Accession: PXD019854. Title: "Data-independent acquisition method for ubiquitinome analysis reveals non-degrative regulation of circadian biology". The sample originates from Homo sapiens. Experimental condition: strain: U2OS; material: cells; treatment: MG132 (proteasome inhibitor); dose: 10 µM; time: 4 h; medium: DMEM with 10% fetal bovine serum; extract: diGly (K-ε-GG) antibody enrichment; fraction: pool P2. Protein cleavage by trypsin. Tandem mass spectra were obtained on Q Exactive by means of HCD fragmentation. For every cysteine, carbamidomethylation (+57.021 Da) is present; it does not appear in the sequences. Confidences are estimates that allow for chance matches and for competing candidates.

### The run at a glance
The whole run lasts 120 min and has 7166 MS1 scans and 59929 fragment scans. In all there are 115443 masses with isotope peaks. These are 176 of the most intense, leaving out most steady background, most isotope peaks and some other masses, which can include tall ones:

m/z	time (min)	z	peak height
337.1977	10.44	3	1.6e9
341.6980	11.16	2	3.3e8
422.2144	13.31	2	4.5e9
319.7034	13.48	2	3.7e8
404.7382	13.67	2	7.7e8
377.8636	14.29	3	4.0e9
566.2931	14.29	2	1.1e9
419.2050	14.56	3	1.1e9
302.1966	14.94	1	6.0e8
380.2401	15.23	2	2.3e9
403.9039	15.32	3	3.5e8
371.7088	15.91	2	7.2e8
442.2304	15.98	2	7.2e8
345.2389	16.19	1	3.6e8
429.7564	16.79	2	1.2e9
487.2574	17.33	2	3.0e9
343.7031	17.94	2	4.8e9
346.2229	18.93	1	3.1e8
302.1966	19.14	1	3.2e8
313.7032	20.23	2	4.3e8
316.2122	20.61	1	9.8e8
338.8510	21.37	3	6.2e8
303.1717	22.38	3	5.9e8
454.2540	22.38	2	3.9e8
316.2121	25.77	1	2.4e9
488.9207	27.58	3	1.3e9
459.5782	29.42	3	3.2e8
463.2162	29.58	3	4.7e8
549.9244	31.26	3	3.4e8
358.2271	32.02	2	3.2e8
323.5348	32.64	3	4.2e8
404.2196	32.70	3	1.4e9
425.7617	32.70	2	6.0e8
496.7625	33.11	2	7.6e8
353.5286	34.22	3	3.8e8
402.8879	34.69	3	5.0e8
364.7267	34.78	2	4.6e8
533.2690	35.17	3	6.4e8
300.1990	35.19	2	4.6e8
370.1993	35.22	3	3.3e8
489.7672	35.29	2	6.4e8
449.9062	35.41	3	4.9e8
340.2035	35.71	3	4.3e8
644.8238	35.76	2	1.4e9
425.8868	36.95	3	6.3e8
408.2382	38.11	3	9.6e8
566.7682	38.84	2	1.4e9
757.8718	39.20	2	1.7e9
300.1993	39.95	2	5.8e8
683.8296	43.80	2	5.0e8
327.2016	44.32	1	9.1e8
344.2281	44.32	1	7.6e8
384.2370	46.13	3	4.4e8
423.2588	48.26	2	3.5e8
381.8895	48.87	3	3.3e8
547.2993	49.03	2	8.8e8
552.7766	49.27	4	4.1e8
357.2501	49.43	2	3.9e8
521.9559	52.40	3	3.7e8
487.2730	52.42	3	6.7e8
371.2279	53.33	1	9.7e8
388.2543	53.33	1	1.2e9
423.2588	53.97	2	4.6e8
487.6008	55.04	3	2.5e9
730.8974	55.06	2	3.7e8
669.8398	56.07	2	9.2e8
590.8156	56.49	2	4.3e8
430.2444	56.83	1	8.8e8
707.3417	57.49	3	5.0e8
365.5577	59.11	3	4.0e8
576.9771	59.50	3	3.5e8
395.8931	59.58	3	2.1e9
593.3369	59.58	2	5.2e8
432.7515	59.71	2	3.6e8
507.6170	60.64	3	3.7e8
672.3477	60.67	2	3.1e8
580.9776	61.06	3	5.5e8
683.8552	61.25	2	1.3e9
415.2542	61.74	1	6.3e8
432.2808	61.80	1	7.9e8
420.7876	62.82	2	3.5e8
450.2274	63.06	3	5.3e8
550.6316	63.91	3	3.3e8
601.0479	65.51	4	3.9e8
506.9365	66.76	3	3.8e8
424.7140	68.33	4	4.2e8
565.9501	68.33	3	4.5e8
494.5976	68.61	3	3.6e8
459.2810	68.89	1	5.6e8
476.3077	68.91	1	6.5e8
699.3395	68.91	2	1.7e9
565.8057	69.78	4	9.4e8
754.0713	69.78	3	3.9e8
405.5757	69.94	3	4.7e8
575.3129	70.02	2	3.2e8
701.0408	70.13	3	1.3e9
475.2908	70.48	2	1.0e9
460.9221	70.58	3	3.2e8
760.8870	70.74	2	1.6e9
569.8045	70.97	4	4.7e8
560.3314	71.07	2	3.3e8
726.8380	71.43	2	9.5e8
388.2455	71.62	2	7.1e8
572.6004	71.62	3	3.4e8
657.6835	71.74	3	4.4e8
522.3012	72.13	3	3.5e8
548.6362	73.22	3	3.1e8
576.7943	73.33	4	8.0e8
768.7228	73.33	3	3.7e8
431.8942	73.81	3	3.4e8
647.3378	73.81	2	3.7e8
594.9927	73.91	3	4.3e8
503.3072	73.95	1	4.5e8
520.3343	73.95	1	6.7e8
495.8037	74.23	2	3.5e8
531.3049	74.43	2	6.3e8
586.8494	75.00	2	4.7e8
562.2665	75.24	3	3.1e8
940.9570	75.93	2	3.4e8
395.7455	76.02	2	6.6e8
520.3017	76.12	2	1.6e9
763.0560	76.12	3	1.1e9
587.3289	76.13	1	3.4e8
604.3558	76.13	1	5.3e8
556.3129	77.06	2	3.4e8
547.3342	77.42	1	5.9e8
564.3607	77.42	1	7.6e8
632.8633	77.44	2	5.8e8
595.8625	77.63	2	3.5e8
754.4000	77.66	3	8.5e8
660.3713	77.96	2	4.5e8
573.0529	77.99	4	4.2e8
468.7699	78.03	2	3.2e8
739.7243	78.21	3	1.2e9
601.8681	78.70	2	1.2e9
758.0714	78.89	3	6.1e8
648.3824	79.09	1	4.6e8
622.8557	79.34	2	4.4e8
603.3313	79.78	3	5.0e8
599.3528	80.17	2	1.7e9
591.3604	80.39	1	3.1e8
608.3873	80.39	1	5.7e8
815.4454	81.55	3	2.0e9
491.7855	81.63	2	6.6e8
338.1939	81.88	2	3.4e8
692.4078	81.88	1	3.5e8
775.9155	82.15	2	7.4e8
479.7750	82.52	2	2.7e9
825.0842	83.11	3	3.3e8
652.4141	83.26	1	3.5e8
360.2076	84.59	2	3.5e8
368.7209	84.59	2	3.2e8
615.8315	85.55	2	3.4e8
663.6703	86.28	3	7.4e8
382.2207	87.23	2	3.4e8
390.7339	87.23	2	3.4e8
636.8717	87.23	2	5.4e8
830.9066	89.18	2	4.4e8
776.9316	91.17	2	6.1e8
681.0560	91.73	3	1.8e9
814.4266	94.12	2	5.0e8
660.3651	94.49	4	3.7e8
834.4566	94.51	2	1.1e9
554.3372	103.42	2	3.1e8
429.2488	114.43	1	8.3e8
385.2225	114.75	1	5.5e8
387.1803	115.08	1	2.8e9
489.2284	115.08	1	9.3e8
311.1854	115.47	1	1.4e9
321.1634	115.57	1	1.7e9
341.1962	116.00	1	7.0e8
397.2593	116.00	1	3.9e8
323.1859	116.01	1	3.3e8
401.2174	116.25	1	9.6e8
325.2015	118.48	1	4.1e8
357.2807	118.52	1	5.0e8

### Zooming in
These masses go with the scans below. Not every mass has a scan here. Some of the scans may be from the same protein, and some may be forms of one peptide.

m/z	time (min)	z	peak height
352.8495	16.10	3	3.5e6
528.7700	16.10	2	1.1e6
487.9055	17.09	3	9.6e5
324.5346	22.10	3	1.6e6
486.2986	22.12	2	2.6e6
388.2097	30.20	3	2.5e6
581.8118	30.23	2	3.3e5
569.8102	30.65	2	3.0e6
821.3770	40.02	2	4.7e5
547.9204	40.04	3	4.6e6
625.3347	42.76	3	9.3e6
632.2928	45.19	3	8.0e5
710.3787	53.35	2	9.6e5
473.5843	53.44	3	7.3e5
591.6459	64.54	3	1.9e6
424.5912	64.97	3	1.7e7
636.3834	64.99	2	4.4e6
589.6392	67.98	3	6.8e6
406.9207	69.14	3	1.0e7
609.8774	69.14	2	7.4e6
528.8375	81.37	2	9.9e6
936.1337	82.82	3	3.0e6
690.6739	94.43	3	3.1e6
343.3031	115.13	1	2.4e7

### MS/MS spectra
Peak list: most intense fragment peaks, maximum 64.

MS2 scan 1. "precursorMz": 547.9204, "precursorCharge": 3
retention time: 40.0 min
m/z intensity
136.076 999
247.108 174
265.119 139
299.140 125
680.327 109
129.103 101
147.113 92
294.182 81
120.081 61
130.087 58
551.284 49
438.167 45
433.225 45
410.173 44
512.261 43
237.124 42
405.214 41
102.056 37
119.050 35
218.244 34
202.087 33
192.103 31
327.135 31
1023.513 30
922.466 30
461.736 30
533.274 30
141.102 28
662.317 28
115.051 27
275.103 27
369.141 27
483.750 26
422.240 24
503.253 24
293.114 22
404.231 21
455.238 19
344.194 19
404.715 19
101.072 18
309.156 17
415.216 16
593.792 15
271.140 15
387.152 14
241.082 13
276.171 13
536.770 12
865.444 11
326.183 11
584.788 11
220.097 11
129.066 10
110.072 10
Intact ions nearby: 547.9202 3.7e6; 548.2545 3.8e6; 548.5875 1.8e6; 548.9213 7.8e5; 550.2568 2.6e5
Best match: EYYYTK(+114.04)EEQFK [almost certain, 99%]
Peak labels: 147.11 is y1, 294.18 is y2, 422.24 is y3, 551.28 is y4, 680.33 is y5, 922.47 is y6, 461.74 is y6++, 1023.51 is y7, 512.26 is y7++, 593.79 is y8++, 293.11 is b2, 129.10 is y1-H2O, 130.09 is y1-NH3, 276.17 is y2-H2O, 404.23 is y3-H2O, 405.21 is y3-NH3, 533.27 is y4-H2O, 662.32 is y5-H2O, 503.25 is y7-H2O++, 584.79 is y8-H2O++, 275.10 is b2-H2O, 438.17 is b3-H2O, 102.06 is a1, 265.12 is a2, 299.14 is internal-YY-CO, 326.18 is internal-TK(+114.04)-H2O, 327.14 is internal-YY, 344.19 is internal-TK(+114.04), 369.14 is internal-EEQ-H2O, 387.15 is internal-EEQ, 101.07 is imm Q, 120.08 is imm F, 136.08 is imm Y

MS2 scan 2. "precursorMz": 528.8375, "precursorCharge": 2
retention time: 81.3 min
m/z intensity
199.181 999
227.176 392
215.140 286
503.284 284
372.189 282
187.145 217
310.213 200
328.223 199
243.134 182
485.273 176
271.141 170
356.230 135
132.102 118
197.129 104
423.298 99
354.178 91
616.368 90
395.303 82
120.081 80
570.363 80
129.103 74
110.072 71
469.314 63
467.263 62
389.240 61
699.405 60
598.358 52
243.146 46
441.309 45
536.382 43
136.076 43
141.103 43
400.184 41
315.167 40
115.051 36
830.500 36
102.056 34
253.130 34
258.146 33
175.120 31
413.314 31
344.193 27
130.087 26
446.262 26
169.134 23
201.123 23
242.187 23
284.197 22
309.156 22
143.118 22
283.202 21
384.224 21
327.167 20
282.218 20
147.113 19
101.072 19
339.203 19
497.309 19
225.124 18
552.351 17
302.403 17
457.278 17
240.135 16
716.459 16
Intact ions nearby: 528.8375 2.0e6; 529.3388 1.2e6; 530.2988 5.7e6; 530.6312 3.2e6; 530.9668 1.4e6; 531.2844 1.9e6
Best match: LLTLIK(+114.04)EL [almost certain, 99%]
Peak labels: 132.10 is y1, 503.28 is y3, 616.37 is y4, 830.50 is y6, 227.18 is b2, 328.22 is b3, 441.31 is b4, 243.13 is y2-H2O, 485.27 is y3-H2O, 598.36 is y4-H2O, 310.21 is b3-H2O, 423.30 is b4-H2O, 536.38 is b5-H2O, 199.18 is a2, 413.31 is a4, 187.15 is internal-LT-CO, 197.13 is internal-LT-H2O, 215.14 is internal-LT, 344.19 is internal-K(+114.04)E-CO, 354.18 is internal-K(+114.04)E-H2O, 356.23 is internal-IK(+114.04), 372.19 is internal-K(+114.04)E, 469.31 is internal-LIK(+114.04), 570.36 is internal-TLIK(+114.04), 102.06 is imm E

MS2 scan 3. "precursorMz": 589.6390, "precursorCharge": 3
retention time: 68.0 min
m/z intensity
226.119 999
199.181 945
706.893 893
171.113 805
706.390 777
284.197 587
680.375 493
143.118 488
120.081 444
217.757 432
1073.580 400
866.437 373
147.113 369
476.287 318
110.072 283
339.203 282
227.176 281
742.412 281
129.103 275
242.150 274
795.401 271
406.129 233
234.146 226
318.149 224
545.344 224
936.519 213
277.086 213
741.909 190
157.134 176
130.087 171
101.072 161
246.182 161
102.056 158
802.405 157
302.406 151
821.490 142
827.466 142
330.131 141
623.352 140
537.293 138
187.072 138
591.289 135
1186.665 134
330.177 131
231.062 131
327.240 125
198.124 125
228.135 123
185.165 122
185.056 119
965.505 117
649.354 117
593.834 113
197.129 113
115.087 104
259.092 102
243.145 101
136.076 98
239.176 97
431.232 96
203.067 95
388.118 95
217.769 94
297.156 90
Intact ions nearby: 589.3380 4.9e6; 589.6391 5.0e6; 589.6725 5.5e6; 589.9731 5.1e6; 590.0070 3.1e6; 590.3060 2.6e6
Best match: IIGIM(+15.99)EEVADGFK(+114.04)SK [almost certain, 99%]
Peak labels: 147.11 is y1, 234.15 is y2, 476.29 is y3, 623.35 is y4, 680.38 is y5, 795.40 is y6, 866.44 is y7, 965.51 is y8, 227.18 is b2, 284.20 is b3, 802.41 is b7, 129.10 is y1-H2O, 130.09 is y1-NH3, 199.18 is a2, 318.15 is internal-GIM(+15.99), 388.12 is internal-M(+15.99)EE-H2O, 406.13 is internal-M(+15.99)EE, 431.23 is internal-IGIM(+15.99), 102.06 is imm E, 120.08 is imm F

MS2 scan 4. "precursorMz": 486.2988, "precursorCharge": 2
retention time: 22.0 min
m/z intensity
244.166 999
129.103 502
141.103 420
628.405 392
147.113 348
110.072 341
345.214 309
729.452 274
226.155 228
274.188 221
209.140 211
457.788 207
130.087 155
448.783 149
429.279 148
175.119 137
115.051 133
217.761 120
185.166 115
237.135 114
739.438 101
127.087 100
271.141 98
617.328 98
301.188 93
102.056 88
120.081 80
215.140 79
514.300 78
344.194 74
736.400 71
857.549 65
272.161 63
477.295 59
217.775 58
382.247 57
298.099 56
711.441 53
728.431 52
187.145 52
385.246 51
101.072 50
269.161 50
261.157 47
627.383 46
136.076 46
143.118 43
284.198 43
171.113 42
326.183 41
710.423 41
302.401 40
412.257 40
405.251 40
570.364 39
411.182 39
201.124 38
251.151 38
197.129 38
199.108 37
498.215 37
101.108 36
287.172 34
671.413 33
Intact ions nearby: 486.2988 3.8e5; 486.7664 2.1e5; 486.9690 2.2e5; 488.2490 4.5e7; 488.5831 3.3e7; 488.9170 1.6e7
Best match: K(+114.04)TGLITPK [almost certain, 99%]
Peak labels: 147.11 is y1, 244.17 is y2, 345.21 is y3, 628.41 is y6, 729.45 is y7, 344.19 is b2, 514.30 is b4, 627.38 is b5, 728.43 is b6, 129.10 is y1-H2O, 130.09 is y1-NH3, 226.16 is y2-H2O, 711.44 is y7-H2O, 326.18 is b2-H2O, 710.42 is b6-H2O, 477.30 is precursor-H2O++, 272.16 is internal-TGL, 284.20 is internal-GLI, 385.25 is internal-TGLI, 101.11 is imm K

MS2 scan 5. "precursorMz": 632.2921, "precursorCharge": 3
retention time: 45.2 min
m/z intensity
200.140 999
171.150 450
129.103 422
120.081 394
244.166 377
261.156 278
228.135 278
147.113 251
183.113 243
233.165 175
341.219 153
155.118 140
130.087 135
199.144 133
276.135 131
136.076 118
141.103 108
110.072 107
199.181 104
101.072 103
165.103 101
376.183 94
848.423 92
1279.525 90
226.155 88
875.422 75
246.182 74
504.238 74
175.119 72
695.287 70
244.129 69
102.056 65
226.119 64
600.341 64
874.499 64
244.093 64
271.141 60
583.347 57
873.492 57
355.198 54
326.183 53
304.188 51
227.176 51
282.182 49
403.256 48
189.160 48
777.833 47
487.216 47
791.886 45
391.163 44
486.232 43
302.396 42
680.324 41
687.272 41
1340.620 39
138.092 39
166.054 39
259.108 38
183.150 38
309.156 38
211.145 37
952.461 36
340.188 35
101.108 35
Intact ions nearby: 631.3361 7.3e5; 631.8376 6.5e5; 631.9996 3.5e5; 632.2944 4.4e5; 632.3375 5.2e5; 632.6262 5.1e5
Best match: NLLFQDCEK(+114.04)EQDNK [almost certain, 99%]
Peak labels: 147.11 is y1, 261.16 is y2, 376.18 is y3, 504.24 is y4, 875.42 is y6, 1279.53 is y9, 777.83 is y11++, 228.14 is b2, 341.22 is b3, 129.10 is y1-H2O, 130.09 is y1-NH3, 244.13 is y2-NH3, 486.23 is y4-H2O, 487.22 is y4-NH3, 695.29 is y10-H2O++, 200.14 is a2, 199.18 is internal-LL-CO, 227.18 is internal-LL, 244.09 is internal-QD, 276.14 is internal-FQ, 391.16 is internal-FQD, 101.07 is imm Q, 101.11 is imm K, 102.06 is imm E, 120.08 is imm F

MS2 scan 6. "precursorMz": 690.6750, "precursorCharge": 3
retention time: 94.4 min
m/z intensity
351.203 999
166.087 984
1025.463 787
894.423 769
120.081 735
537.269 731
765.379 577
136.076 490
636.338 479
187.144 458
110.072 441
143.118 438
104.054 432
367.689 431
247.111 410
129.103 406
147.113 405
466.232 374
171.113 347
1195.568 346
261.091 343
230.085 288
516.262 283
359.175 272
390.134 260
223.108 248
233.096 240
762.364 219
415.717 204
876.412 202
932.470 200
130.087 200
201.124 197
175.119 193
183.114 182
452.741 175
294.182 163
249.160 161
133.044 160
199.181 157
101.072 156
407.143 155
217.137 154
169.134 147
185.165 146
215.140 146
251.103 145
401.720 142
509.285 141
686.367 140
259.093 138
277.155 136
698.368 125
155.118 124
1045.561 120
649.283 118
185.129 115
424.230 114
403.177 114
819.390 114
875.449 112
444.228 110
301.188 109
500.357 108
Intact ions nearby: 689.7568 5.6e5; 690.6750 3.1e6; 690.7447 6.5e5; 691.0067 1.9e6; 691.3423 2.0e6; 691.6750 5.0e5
Best match: VM(+15.99)CK(+114.04)IIGIMEEVADGFK [almost certain, 99%]
Peak labels: 147.11 is y1, 294.18 is y2, 351.20 is y3, 466.23 is y4, 537.27 is y5, 636.34 is y6, 765.38 is y7, 894.42 is y8, 1025.46 is y9, 1195.57 is y11, 247.11 is b2, 407.14 is b3, 649.28 is b4, 762.36 is b5, 875.45 is b6, 932.47 is b7, 1045.56 is b8, 129.10 is y1-H2O, 130.09 is y1-NH3, 277.16 is y2-NH3, 876.41 is y8-H2O, 183.11 is b2-CH4SO, 698.37 is b5-CH4SO, 143.12 is internal-IG-CO, 171.11 is internal-IG, 233.10 is internal-ME-CO, 259.09 is internal-EE, 261.09 is internal-ME, 390.13 is internal-MEE, 403.18 is internal-CK(+114.04), 516.26 is internal-CK(+114.04)I, 104.05 is imm M, 120.08 is imm F, 133.04 is imm C(cam)

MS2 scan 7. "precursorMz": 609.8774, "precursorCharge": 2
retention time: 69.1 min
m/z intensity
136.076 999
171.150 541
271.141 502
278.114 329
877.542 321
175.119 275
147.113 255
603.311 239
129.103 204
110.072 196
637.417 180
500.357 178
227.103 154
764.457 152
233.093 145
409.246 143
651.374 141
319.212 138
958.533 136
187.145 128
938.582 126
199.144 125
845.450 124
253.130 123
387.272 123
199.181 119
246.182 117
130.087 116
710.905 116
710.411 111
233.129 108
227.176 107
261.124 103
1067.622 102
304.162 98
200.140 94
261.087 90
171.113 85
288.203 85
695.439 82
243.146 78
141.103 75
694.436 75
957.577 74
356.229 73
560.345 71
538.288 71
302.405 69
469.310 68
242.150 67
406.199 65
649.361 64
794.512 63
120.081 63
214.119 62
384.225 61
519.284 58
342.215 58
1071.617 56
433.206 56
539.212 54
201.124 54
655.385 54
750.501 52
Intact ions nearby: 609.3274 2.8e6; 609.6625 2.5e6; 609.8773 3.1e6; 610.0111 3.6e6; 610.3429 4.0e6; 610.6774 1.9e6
Best match: VK(+114.04)LILEYVK [almost certain, 99%]
Peak labels: 147.11 is y1, 246.18 is y2, 409.25 is y3, 538.29 is y4, 651.37 is y5, 764.46 is y6, 877.54 is y7, 560.35 is y8++, 342.22 is b2, 129.10 is y1-H2O, 130.09 is y1-NH3, 406.20 is internal-LEY, 519.28 is internal-ILEY, 136.08 is imm Y

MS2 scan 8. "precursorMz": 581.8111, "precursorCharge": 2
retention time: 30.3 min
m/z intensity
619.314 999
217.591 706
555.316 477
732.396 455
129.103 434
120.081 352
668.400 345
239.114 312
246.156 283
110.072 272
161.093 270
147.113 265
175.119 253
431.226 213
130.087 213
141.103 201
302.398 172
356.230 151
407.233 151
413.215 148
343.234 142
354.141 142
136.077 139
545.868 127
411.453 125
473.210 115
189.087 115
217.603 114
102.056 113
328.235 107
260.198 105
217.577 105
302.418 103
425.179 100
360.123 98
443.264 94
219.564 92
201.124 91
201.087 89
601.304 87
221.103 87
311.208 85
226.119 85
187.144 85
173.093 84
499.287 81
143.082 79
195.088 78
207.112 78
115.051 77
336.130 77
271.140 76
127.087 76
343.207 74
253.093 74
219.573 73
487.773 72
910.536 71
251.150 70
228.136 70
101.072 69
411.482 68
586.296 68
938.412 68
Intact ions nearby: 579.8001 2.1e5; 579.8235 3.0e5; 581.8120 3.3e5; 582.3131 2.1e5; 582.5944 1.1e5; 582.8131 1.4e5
Best match: TSK(+114.04)LPDM(+15.99)LK [almost certain, 99%]
Peak labels: 147.11 is y1, 260.20 is y2, 407.23 is y3, 619.31 is y5, 732.40 is y6, 487.77 is y7++, 189.09 is b2, 431.23 is b3, 129.10 is y1-H2O, 130.09 is y1-NH3, 343.23 is y3-CH4SO, 555.32 is y5-CH4SO, 601.30 is y5-H2O, 668.40 is y6-CH4SO, 910.54 is y7-CH4SO, 413.22 is b3-H2O, 161.09 is a2, 360.12 is internal-PDM(+15.99), 443.26 is internal-SK(+114.04)L, 473.21 is internal-LPDM(+15.99)

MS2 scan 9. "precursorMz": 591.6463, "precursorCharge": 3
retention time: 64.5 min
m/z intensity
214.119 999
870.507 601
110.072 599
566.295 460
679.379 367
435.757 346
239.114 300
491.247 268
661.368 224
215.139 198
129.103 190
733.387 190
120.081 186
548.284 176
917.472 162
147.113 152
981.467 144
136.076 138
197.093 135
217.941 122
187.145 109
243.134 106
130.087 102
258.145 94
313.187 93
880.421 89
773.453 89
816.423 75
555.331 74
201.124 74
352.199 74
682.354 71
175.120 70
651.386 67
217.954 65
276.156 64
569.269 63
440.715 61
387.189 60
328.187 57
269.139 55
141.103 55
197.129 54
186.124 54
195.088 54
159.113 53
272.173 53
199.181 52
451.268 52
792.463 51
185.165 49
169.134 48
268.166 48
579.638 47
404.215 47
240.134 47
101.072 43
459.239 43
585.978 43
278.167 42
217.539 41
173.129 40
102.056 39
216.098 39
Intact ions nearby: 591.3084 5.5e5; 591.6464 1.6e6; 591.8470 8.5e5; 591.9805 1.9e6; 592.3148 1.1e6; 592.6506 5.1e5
Best match: HTIVDILTM(+15.99)K(+114.04)SQEK [almost certain, 99%]
Peak labels: 147.11 is y1, 276.16 is y2, 404.22 is y3, 491.25 is y4, 733.39 is y5, 880.42 is y6, 440.72 is y6++, 981.47 is y7, 239.11 is b2, 352.20 is b3, 451.27 is b4, 566.30 is b5, 679.38 is b6, 792.46 is b7, 129.10 is y1-H2O, 130.09 is y1-NH3, 258.15 is y2-H2O, 387.19 is y3-NH3, 816.42 is y6-CH4SO, 917.47 is y7-CH4SO, 548.28 is b5-H2O, 661.37 is b6-H2O, 651.39 is a6, 187.15 is internal-TI-CO, 197.13 is internal-TI-H2O, 215.14 is internal-TI, 216.10 is internal-SQ, 328.19 is internal-IVD, 101.07 is imm Q, 102.06 is imm E, 110.07 is imm H

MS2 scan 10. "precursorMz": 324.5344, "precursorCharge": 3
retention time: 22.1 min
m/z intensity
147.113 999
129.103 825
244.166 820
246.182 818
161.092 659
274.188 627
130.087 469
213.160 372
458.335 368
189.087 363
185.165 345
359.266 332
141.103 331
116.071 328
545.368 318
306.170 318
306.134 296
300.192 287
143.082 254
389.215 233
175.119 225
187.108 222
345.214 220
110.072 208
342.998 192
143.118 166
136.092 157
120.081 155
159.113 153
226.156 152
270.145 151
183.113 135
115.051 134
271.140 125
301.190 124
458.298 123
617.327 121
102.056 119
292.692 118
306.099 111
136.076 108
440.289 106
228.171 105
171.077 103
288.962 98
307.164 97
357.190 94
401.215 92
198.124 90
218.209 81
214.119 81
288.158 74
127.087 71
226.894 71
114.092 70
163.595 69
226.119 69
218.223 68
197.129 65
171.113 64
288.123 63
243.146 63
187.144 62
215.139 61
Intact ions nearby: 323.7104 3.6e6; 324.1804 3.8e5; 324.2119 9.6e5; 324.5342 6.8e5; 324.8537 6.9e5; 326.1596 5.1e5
Same neutral mass as scan 4, in a different charge state and at about the same time. Recurring here: scan 4's y1, y2 and y3.
Best match: K(+114.04)TGLITPK [almost certain, 99%]
Peak labels: 147.11 is y1, 244.17 is y2, 345.21 is y3, 458.30 is y4, 401.22 is b3, 129.10 is y1-H2O, 130.09 is y1-NH3, 226.16 is y2-H2O, 440.29 is y4-H2O, 163.60 is b2-H2O++

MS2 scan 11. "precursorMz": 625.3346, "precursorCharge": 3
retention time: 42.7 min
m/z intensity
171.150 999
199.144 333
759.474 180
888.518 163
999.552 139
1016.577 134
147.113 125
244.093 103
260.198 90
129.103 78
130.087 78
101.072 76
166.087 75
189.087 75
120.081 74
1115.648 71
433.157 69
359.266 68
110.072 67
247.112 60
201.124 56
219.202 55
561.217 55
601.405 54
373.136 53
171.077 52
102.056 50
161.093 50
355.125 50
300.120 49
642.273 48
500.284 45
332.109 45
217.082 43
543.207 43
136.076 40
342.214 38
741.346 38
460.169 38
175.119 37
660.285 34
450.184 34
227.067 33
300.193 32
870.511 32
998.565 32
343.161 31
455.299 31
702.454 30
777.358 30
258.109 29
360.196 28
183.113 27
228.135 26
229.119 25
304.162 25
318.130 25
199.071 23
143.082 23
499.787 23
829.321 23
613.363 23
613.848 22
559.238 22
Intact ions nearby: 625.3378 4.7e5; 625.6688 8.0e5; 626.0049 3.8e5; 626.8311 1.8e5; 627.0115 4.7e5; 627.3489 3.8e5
Best match: VVTSEDQVQEGTK(+114.04)VLK [almost certain, 99%]
Peak labels: 147.11 is y1, 260.20 is y2, 359.27 is y3, 601.41 is y4, 702.45 is y5, 759.47 is y6, 888.52 is y7, 1016.58 is y8, 1115.65 is y9, 199.14 is b2, 300.19 is b3, 129.10 is y1-H2O, 130.09 is y1-NH3, 870.51 is y7-H2O, 998.57 is y8-H2O, 999.55 is y8-NH3, 499.79 is y8-H2O++, 500.28 is y8-NH3++, 613.85 is y10-NH3++, 741.35 is b7-H2O, 171.15 is a2, 161.09 is internal-TS-CO, 171.08 is internal-TS-H2O, 183.11 is internal-VT-H2O, 189.09 is internal-TS, 199.07 is internal-SE-H2O, 201.12 is internal-VT, 217.08 is internal-SE, 228.14 is internal-QV, 244.09 is internal-DQ, 258.11 is internal-QE, 300.12 is internal-TSE-H2O, 318.13 is internal-TSE, 332.11 is internal-SED, 342.21 is internal-K(+114.04)V, 343.16 is internal-DQV, 355.13 is internal-EDQ-H2O, 373.14 is internal-EDQ, 433.16 is internal-TSED, 455.30 is internal-K(+114.04)VL, 460.17 is internal-SEDQ, 101.07 is imm Q, 102.06 is imm E

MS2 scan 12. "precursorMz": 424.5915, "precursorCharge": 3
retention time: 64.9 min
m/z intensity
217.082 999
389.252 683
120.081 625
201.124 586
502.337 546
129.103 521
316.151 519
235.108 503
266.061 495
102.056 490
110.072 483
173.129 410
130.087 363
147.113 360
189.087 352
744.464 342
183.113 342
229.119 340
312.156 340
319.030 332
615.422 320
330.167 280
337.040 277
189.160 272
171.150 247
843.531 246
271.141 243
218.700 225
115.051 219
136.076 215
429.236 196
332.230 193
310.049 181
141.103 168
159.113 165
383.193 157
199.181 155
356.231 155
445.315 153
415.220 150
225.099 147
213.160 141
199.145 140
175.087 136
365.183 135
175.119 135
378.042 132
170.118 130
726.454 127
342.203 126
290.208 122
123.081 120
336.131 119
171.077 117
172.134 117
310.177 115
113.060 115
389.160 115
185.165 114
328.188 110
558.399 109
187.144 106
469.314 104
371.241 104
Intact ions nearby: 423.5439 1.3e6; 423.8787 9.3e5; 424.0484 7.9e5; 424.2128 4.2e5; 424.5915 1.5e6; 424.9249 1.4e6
Best match: ISEVVELLK(+114.04)K [almost certain, 99%]
Peak labels: 147.11 is y1, 389.25 is y2, 502.34 is y3, 615.42 is y4, 744.46 is y5, 843.53 is y6, 201.12 is b2, 330.17 is b3, 429.24 is b4, 129.10 is y1-H2O, 130.09 is y1-NH3, 371.24 is y2-H2O, 726.45 is y5-H2O, 183.11 is b2-H2O, 312.16 is b3-H2O, 173.13 is a2, 310.18 is internal-EVV-H2O, 316.15 is internal-SEV, 328.19 is internal-EVV, 342.20 is internal-VEL, 415.22 is internal-SEVV, 469.31 is internal-LLK(+114.04), 102.06 is imm E

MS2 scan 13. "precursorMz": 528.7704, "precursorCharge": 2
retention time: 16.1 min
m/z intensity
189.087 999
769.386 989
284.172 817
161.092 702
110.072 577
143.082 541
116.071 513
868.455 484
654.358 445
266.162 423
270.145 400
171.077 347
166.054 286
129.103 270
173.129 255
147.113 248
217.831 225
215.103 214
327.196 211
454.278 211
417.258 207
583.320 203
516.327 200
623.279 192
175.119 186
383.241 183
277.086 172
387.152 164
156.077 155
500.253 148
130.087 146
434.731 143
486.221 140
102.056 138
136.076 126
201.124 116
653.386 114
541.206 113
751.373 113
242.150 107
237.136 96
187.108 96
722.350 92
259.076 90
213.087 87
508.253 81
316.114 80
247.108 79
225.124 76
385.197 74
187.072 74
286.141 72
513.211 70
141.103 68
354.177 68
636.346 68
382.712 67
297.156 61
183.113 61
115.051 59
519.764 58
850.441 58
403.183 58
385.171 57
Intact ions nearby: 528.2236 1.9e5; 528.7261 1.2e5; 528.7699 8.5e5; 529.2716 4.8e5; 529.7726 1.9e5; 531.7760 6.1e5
Best match: STVDAEAVHK [almost certain, 99%]
Peak labels: 147.11 is y1, 284.17 is y2, 383.24 is y3, 454.28 is y4, 583.32 is y5, 654.36 is y6, 769.39 is y7, 385.20 is y7++, 868.46 is y8, 434.73 is y8++, 189.09 is b2, 403.18 is b4, 129.10 is y1-H2O, 130.09 is y1-NH3, 266.16 is y2-H2O, 636.35 is y6-H2O, 751.37 is y7-H2O, 850.44 is y8-H2O, 171.08 is b2-H2O, 270.15 is b3-H2O, 385.17 is b4-H2O, 161.09 is a2, 519.76 is precursor-H2O++, 173.13 is internal-TV-CO, 183.11 is internal-TV-H2O, 187.07 is internal-DA, 187.11 is internal-VD-CO, 201.12 is internal-TV, 215.10 is internal-VD, 237.14 is internal-VH, 286.14 is internal-VDA, 316.11 is internal-DAE, 387.15 is internal-DAEA, 102.06 is imm E, 110.07 is imm H

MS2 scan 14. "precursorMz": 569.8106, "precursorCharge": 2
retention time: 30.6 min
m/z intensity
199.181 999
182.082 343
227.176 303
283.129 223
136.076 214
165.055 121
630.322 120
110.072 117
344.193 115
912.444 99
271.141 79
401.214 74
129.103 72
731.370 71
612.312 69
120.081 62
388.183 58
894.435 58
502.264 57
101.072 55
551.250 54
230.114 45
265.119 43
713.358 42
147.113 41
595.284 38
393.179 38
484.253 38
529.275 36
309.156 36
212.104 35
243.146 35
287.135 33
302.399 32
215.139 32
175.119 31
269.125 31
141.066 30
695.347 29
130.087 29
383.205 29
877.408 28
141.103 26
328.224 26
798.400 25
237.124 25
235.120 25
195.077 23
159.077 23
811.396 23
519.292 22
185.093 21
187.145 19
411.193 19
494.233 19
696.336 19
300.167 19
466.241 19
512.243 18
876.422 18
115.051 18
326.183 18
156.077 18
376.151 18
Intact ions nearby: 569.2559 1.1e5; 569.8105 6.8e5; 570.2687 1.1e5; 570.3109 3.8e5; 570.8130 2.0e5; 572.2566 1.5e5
Best match: IITK(+114.04)GTQTY [almost certain, 99%]
Peak labels: 182.08 is y1, 283.13 is y2, 411.19 is y3, 811.40 is y6, 912.44 is y7, 227.18 is b2, 328.22 is b3, 265.12 is y2-H2O, 393.18 is y3-H2O, 551.25 is y5-H2O, 894.44 is y7-H2O, 199.18 is a2, 141.07 is internal-GT-H2O, 159.08 is internal-GT, 187.15 is internal-IT-CO, 212.10 is internal-TQ-H2O, 215.14 is internal-IT, 230.11 is internal-TQ, 269.13 is internal-GTQ-H2O, 287.14 is internal-GTQ, 300.17 is internal-K(+114.04)G, 326.18 is internal-TK(+114.04)-H2O, 344.19 is internal-TK(+114.04), 383.21 is internal-TK(+114.04)G-H2O, 388.18 is internal-GTQT, 401.21 is internal-TK(+114.04)G, 502.26 is internal-TK(+114.04)GT, 529.28 is internal-K(+114.04)GTQ, 101.07 is imm Q, 136.08 is imm Y

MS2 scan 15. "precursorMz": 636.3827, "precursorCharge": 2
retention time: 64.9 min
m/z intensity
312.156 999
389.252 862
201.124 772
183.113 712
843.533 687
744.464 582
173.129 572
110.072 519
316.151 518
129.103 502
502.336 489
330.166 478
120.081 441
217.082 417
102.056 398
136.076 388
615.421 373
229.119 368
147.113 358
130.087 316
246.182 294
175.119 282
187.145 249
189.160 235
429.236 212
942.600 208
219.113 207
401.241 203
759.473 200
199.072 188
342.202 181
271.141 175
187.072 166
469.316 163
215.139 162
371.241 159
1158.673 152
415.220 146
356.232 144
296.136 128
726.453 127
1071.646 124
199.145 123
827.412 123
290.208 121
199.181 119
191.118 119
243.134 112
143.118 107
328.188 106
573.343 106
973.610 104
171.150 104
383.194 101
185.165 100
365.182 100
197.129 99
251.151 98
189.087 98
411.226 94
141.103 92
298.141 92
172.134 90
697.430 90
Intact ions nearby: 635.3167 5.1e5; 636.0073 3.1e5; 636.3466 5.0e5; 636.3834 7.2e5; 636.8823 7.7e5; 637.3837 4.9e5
The same neutral mass as scan 12, in a different charge state and at about the same time. Shared peaks include scan 12's b3, b4, y1, y2, y3, y4, y5 and y6.
Best match: ISEVVELLK(+114.04)K [almost certain, 99%]
Peak labels: 147.11 is y1, 389.25 is y2, 502.34 is y3, 615.42 is y4, 744.46 is y5, 843.53 is y6, 942.60 is y7, 1071.65 is y8, 1158.67 is y9, 201.12 is b2, 330.17 is b3, 429.24 is b4, 129.10 is y1-H2O, 130.09 is y1-NH3, 371.24 is y2-H2O, 726.45 is y5-H2O, 183.11 is b2-H2O, 312.16 is b3-H2O, 411.23 is b4-H2O, 173.13 is a2, 401.24 is a4, 171.15 is internal-VV-CO, 189.09 is internal-SE-CO, 199.07 is internal-SE-H2O, 199.15 is internal-VV, 215.14 is internal-EL-CO, 217.08 is internal-SE, 229.12 is internal-EV, 243.13 is internal-EL, 298.14 is internal-SEV-H2O, 316.15 is internal-SEV, 328.19 is internal-EVV, 342.20 is internal-VEL, 356.23 is internal-LK(+114.04), 415.22 is internal-SEVV, 469.32 is internal-LLK(+114.04), 102.06 is imm E

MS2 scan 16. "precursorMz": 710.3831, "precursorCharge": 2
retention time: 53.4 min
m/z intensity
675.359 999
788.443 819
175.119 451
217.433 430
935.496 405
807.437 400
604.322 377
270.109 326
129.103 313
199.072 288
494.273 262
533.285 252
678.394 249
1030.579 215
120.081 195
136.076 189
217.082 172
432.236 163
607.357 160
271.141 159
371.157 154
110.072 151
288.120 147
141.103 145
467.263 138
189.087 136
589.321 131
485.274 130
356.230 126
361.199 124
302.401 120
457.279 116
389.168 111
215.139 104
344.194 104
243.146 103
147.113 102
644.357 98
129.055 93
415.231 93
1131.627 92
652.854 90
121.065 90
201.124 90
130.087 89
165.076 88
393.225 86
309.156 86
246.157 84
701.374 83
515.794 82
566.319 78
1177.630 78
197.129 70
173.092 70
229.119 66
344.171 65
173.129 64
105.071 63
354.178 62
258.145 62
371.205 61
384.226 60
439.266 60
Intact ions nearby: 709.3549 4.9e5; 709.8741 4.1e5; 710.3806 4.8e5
Best match: DTATK(+114.04)IAATAWR with an M+1 precursor [highly likely, 90%]
Peak labels: 175.12 is y1, 361.20 is y2, 432.24 is y3, 533.29 is y4, 604.32 is y5, 675.36 is y6, 788.44 is y7, 1030.58 is y8, 515.79 is y8++, 1131.63 is y9, 566.32 is y9++, 217.08 is b2, 288.12 is b3, 389.17 is b4, 344.17 is y2-NH3, 199.07 is b2-H2O, 270.11 is b3-H2O, 371.16 is b4-H2O, 189.09 is a2, 173.09 is internal-TA, 344.19 is internal-TK(+114.04), 356.23 is internal-K(+114.04)I, 415.23 is internal-ATK(+114.04), 439.27 is internal-TK(+114.04)I-H2O, 457.28 is internal-TK(+114.04)I

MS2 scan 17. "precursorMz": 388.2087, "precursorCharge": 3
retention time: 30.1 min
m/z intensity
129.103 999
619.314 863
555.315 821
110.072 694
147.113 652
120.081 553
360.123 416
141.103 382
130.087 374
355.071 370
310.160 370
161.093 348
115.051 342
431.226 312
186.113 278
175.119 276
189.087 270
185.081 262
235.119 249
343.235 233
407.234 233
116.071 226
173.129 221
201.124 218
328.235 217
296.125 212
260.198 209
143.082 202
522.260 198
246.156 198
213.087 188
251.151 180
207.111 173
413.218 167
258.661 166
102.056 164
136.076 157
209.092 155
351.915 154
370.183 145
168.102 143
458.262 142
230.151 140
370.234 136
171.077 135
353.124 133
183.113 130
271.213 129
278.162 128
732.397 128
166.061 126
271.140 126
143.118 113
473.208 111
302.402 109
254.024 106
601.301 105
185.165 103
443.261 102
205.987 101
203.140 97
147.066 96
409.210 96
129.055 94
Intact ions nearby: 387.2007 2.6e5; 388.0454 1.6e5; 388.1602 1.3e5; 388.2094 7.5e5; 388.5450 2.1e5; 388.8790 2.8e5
Same neutral mass as scan 8, at another charge and at about the same time. Recurring here: that scan's b2, b3, y1, y2, y3, y5 and y6.
Best match: TSK(+114.04)LPDM(+15.99)LK [almost certain, 99%]
Peak labels: 147.11 is y1, 260.20 is y2, 407.23 is y3, 522.26 is y4, 619.31 is y5, 310.16 is y5++, 732.40 is y6, 189.09 is b2, 431.23 is b3, 129.10 is y1-H2O, 130.09 is y1-NH3, 343.24 is y3-CH4SO, 458.26 is y4-CH4SO, 555.32 is y5-CH4SO, 601.30 is y5-H2O, 278.16 is y5-CH4SO++, 171.08 is b2-H2O, 413.22 is b3-H2O, 207.11 is b3-H2O++, 370.18 is b6-NH3++, 161.09 is a2, 360.12 is internal-PDM(+15.99), 443.26 is internal-SK(+114.04)L, 473.21 is internal-LPDM(+15.99)

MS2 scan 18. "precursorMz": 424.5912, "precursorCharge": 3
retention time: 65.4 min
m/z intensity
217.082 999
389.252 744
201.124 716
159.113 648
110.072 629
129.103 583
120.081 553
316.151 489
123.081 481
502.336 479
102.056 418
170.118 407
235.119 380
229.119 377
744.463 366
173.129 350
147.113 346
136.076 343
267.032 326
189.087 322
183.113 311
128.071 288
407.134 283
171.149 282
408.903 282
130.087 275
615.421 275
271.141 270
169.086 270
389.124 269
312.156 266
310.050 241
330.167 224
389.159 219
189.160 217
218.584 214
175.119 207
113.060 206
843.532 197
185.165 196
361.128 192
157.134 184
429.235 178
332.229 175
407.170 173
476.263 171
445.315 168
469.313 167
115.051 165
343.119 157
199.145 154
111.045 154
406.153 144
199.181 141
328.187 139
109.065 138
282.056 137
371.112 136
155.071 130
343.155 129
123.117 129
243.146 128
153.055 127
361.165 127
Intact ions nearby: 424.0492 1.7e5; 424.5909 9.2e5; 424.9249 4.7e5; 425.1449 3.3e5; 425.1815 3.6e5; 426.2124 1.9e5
Same precursor as scan 12. Shared peaks include that scan's b3, b4, y1, y2, y3, y4, y5 and y6.
Best match: ISEVVELLK(+114.04)K [almost certain, 99%]
Peak labels: 147.11 is y1, 389.25 is y2, 502.34 is y3, 615.42 is y4, 744.46 is y5, 843.53 is y6, 201.12 is b2, 330.17 is b3, 429.24 is b4, 129.10 is y1-H2O, 130.09 is y1-NH3, 183.11 is b2-H2O, 312.16 is b3-H2O, 173.13 is a2, 316.15 is internal-SEV, 328.19 is internal-EVV, 469.31 is internal-LLK(+114.04), 102.06 is imm E

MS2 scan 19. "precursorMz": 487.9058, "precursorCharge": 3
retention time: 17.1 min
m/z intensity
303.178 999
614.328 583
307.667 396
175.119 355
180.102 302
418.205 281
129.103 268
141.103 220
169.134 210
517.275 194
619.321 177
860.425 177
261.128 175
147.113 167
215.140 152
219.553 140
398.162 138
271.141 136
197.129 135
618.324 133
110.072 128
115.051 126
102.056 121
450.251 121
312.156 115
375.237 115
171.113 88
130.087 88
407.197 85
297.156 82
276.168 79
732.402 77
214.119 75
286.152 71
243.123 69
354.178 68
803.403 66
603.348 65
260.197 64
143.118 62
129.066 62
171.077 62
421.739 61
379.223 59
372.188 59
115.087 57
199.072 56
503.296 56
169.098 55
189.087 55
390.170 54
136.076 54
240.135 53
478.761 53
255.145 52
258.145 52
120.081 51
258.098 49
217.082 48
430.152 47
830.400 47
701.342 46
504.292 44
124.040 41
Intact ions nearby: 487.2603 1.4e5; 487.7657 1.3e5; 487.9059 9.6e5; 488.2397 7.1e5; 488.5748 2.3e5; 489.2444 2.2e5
Best match: LM(+15.99)EK(+114.04)SEPVDQR [almost certain, 99%]
Peak labels: 175.12 is y1, 303.18 is y2, 418.21 is y3, 517.28 is y4, 614.33 is y5, 307.67 is y5++, 372.19 is y6++, 830.40 is y7, 261.13 is b2, 390.17 is b3, 286.15 is y2-NH3, 197.13 is b2-CH4SO, 312.16 is internal-PVD, 102.06 is imm E

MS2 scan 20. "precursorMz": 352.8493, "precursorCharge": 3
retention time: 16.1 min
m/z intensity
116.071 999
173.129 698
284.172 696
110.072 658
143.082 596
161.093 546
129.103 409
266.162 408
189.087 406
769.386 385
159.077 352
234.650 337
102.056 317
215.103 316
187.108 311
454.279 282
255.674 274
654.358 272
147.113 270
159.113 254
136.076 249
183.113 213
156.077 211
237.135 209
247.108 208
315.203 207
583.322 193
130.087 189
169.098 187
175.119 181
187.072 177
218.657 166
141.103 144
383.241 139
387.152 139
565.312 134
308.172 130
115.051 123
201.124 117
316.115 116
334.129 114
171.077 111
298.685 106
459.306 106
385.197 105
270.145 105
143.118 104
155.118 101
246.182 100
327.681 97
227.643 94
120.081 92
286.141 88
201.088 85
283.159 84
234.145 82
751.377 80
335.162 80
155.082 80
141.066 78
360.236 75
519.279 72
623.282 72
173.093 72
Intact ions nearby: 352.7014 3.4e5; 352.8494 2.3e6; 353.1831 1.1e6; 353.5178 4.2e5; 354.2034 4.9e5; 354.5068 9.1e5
The same neutral mass as scan 13, in a different charge state and at about the same time. The peaks in common include scan 13's y1, y2, y3, y4, y5, y6, y7 and y7++.
Best match: STVDAEAVHK [almost certain, 99%]
Peak labels: 147.11 is y1, 284.17 is y2, 383.24 is y3, 454.28 is y4, 227.64 is y4++, 583.32 is y5, 654.36 is y6, 327.68 is y6++, 769.39 is y7, 385.20 is y7++, 189.09 is b2, 129.10 is y1-H2O, 130.09 is y1-NH3, 266.16 is y2-H2O, 565.31 is y5-H2O, 283.16 is y5-H2O++, 751.38 is y7-H2O, 171.08 is b2-H2O, 270.15 is b3-H2O, 161.09 is a2, 286.14 is internal-VDA, 308.17 is internal-AVH, 316.12 is internal-DAE, 387.15 is internal-DAEA, 102.06 is imm E, 110.07 is imm H

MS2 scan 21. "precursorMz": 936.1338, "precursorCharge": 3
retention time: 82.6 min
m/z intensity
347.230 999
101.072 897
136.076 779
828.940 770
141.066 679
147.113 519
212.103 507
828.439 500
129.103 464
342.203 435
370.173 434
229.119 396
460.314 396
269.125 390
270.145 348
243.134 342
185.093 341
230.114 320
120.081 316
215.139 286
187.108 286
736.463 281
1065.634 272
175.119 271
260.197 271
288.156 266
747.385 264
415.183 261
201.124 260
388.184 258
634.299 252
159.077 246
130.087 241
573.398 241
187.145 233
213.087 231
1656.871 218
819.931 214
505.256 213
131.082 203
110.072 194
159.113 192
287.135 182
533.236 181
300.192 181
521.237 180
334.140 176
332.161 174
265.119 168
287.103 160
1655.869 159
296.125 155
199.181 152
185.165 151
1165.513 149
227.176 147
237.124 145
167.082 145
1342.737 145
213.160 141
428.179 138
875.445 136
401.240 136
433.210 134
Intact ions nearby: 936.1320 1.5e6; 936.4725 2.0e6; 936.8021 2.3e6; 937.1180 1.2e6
Best match: GTQTYSVLEGDPSENYSK(+114.04)YLLSLK [almost certain, 99%]
Peak labels: 147.11 is y1, 260.20 is y2, 347.23 is y3, 460.31 is y4, 573.40 is y5, 736.46 is y6, 1065.63 is y8, 1342.74 is y10, 1655.87 is y13, 828.44 is y13++, 159.08 is b2, 287.14 is b3, 388.18 is b4, 129.10 is y1-H2O, 130.09 is y1-NH3, 819.93 is y13-NH3++, 141.07 is b2-H2O, 269.13 is b3-H2O, 370.17 is b4-H2O, 533.24 is b5-H2O, 131.08 is a2, 159.11 is internal-SV-CO, 167.08 is internal-PS-H2O, 185.09 is internal-PS, 185.17 is internal-VL-CO, 187.11 is internal-SV, 199.18 is internal-LL-CO, 201.12 is internal-LS, 212.10 is internal-TQ-H2O, 213.09 is internal-DP, 213.16 is internal-VL, 215.14 is internal-LE-CO, 227.18 is internal-LL, 230.11 is internal-TQ, 237.12 is internal-TY-CO, 243.13 is internal-LE, 265.12 is internal-TY, 300.19 is internal-SVL, 342.20 is internal-VLE, 415.18 is internal-LEGD, 428.18 is internal-PSEN, 101.07 is imm Q, 136.08 is imm Y, 828.94 is y13++ iso1, 1656.87 is y13 iso1
Probable co-eluting peptide: SSILLDVKPWDDETDM(+15.99)AQLEACVR/3 at m/z 936.45, with 175.12 is y1, 288.16 is b3, 401.24 is b4, 505.26 is y4, 634.30 is y5, 747.39 is y6, 875.45 is y7

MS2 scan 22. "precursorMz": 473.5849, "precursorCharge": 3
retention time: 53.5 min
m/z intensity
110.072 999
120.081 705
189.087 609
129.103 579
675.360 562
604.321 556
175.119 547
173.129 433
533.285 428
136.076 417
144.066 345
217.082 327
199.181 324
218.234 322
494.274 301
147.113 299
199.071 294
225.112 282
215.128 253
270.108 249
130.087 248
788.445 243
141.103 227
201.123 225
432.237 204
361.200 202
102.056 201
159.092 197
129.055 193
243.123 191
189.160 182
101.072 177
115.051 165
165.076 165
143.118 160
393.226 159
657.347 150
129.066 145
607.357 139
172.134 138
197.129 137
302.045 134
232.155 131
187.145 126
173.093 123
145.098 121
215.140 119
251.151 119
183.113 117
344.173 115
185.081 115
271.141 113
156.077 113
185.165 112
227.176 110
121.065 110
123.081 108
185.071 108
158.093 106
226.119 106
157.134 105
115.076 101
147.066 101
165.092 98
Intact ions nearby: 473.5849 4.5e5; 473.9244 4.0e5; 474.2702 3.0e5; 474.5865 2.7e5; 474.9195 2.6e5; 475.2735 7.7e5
Best match: DTATK(+114.04)IAATAWR [almost certain, 99%]
Peak labels: 175.12 is y1, 361.20 is y2, 432.24 is y3, 533.29 is y4, 604.32 is y5, 675.36 is y6, 788.45 is y7, 217.08 is b2, 158.09 is y1-NH3, 344.17 is y2-NH3, 657.35 is y6-H2O, 199.07 is b2-H2O, 270.11 is b3-H2O, 189.09 is a2, 159.09 is imm W

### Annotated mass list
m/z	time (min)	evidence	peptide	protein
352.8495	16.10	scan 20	STVDAEAVHK	MSH6
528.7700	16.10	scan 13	STVDAEAVHK	MSH6
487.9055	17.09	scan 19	LM(+15.99)EK(+114.04)SEPVDQR	CKAP2
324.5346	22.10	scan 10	K(+114.04)TGLITPK	MSH6
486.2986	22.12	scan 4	K(+114.04)TGLITPK	MSH6
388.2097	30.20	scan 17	TSK(+114.04)LPDM(+15.99)LK	CKAP2
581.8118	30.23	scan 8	TSK(+114.04)LPDM(+15.99)LK	CKAP2
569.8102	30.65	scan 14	IITK(+114.04)GTQTY	MSH6
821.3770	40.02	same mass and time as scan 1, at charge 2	EYYYTK(+114.04)EEQFK	COPS6
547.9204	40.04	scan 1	EYYYTK(+114.04)EEQFK	COPS6
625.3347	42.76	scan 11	VVTSEDQVQEGTK(+114.04)VLK	CKAP2
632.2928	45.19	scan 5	NLLFQDCEK(+114.04)EQDNK	CKAP2
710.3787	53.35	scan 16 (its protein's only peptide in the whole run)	DTATK(+114.04)IAATAWR with an M+1 precursor	LAMC3 (rests on one peptide)
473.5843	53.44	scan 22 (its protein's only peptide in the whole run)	DTATK(+114.04)IAATAWR	LAMC3 (rests on one peptide)
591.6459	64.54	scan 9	HTIVDILTM(+15.99)K(+114.04)SQEK	CKAP2
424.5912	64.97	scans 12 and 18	ISEVVELLK(+114.04)K	MSH6
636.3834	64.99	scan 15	ISEVVELLK(+114.04)K	MSH6
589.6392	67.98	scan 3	IIGIM(+15.99)EEVADGFK(+114.04)SK	MSH6
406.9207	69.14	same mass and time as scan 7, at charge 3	VK(+114.04)LILEYVK	COPS6
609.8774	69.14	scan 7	VK(+114.04)LILEYVK	COPS6
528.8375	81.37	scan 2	LLTLIK(+114.04)EL	MSH6
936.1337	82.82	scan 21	GTQTYSVLEGDPSENYSK(+114.04)YLLSLK	MSH6
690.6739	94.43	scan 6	VM(+15.99)CK(+114.04)IIGIMEEVADGFK	MSH6
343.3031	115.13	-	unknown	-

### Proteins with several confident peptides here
- Scans 1 and 7: 2 peptides of COP9 signalosome complex subunit 6 (COPS6, Q7L5N1). These scans cover residues 103-113 and 235-243 of its 327 residues.
- Scans 2, 3, 4, 6, 10, 12, 13, 14, 15, 18, 20 and 21: 8 peptides of DNA mismatch repair protein Msh6 (MSH6, P52701). These scans cover residues 516-543, 805-814, 867-885, 923-930 and 1343-1360 of its 1360 residues.
- Scans 5, 8, 9, 11, 17 and 19: 5 peptides of Cytoskeleton-associated protein 2 (CKAP2, Q8WWK9). These scans cover residues 58-73, 334-344, 500-513, 556-569 and 635-643 of its 683 residues.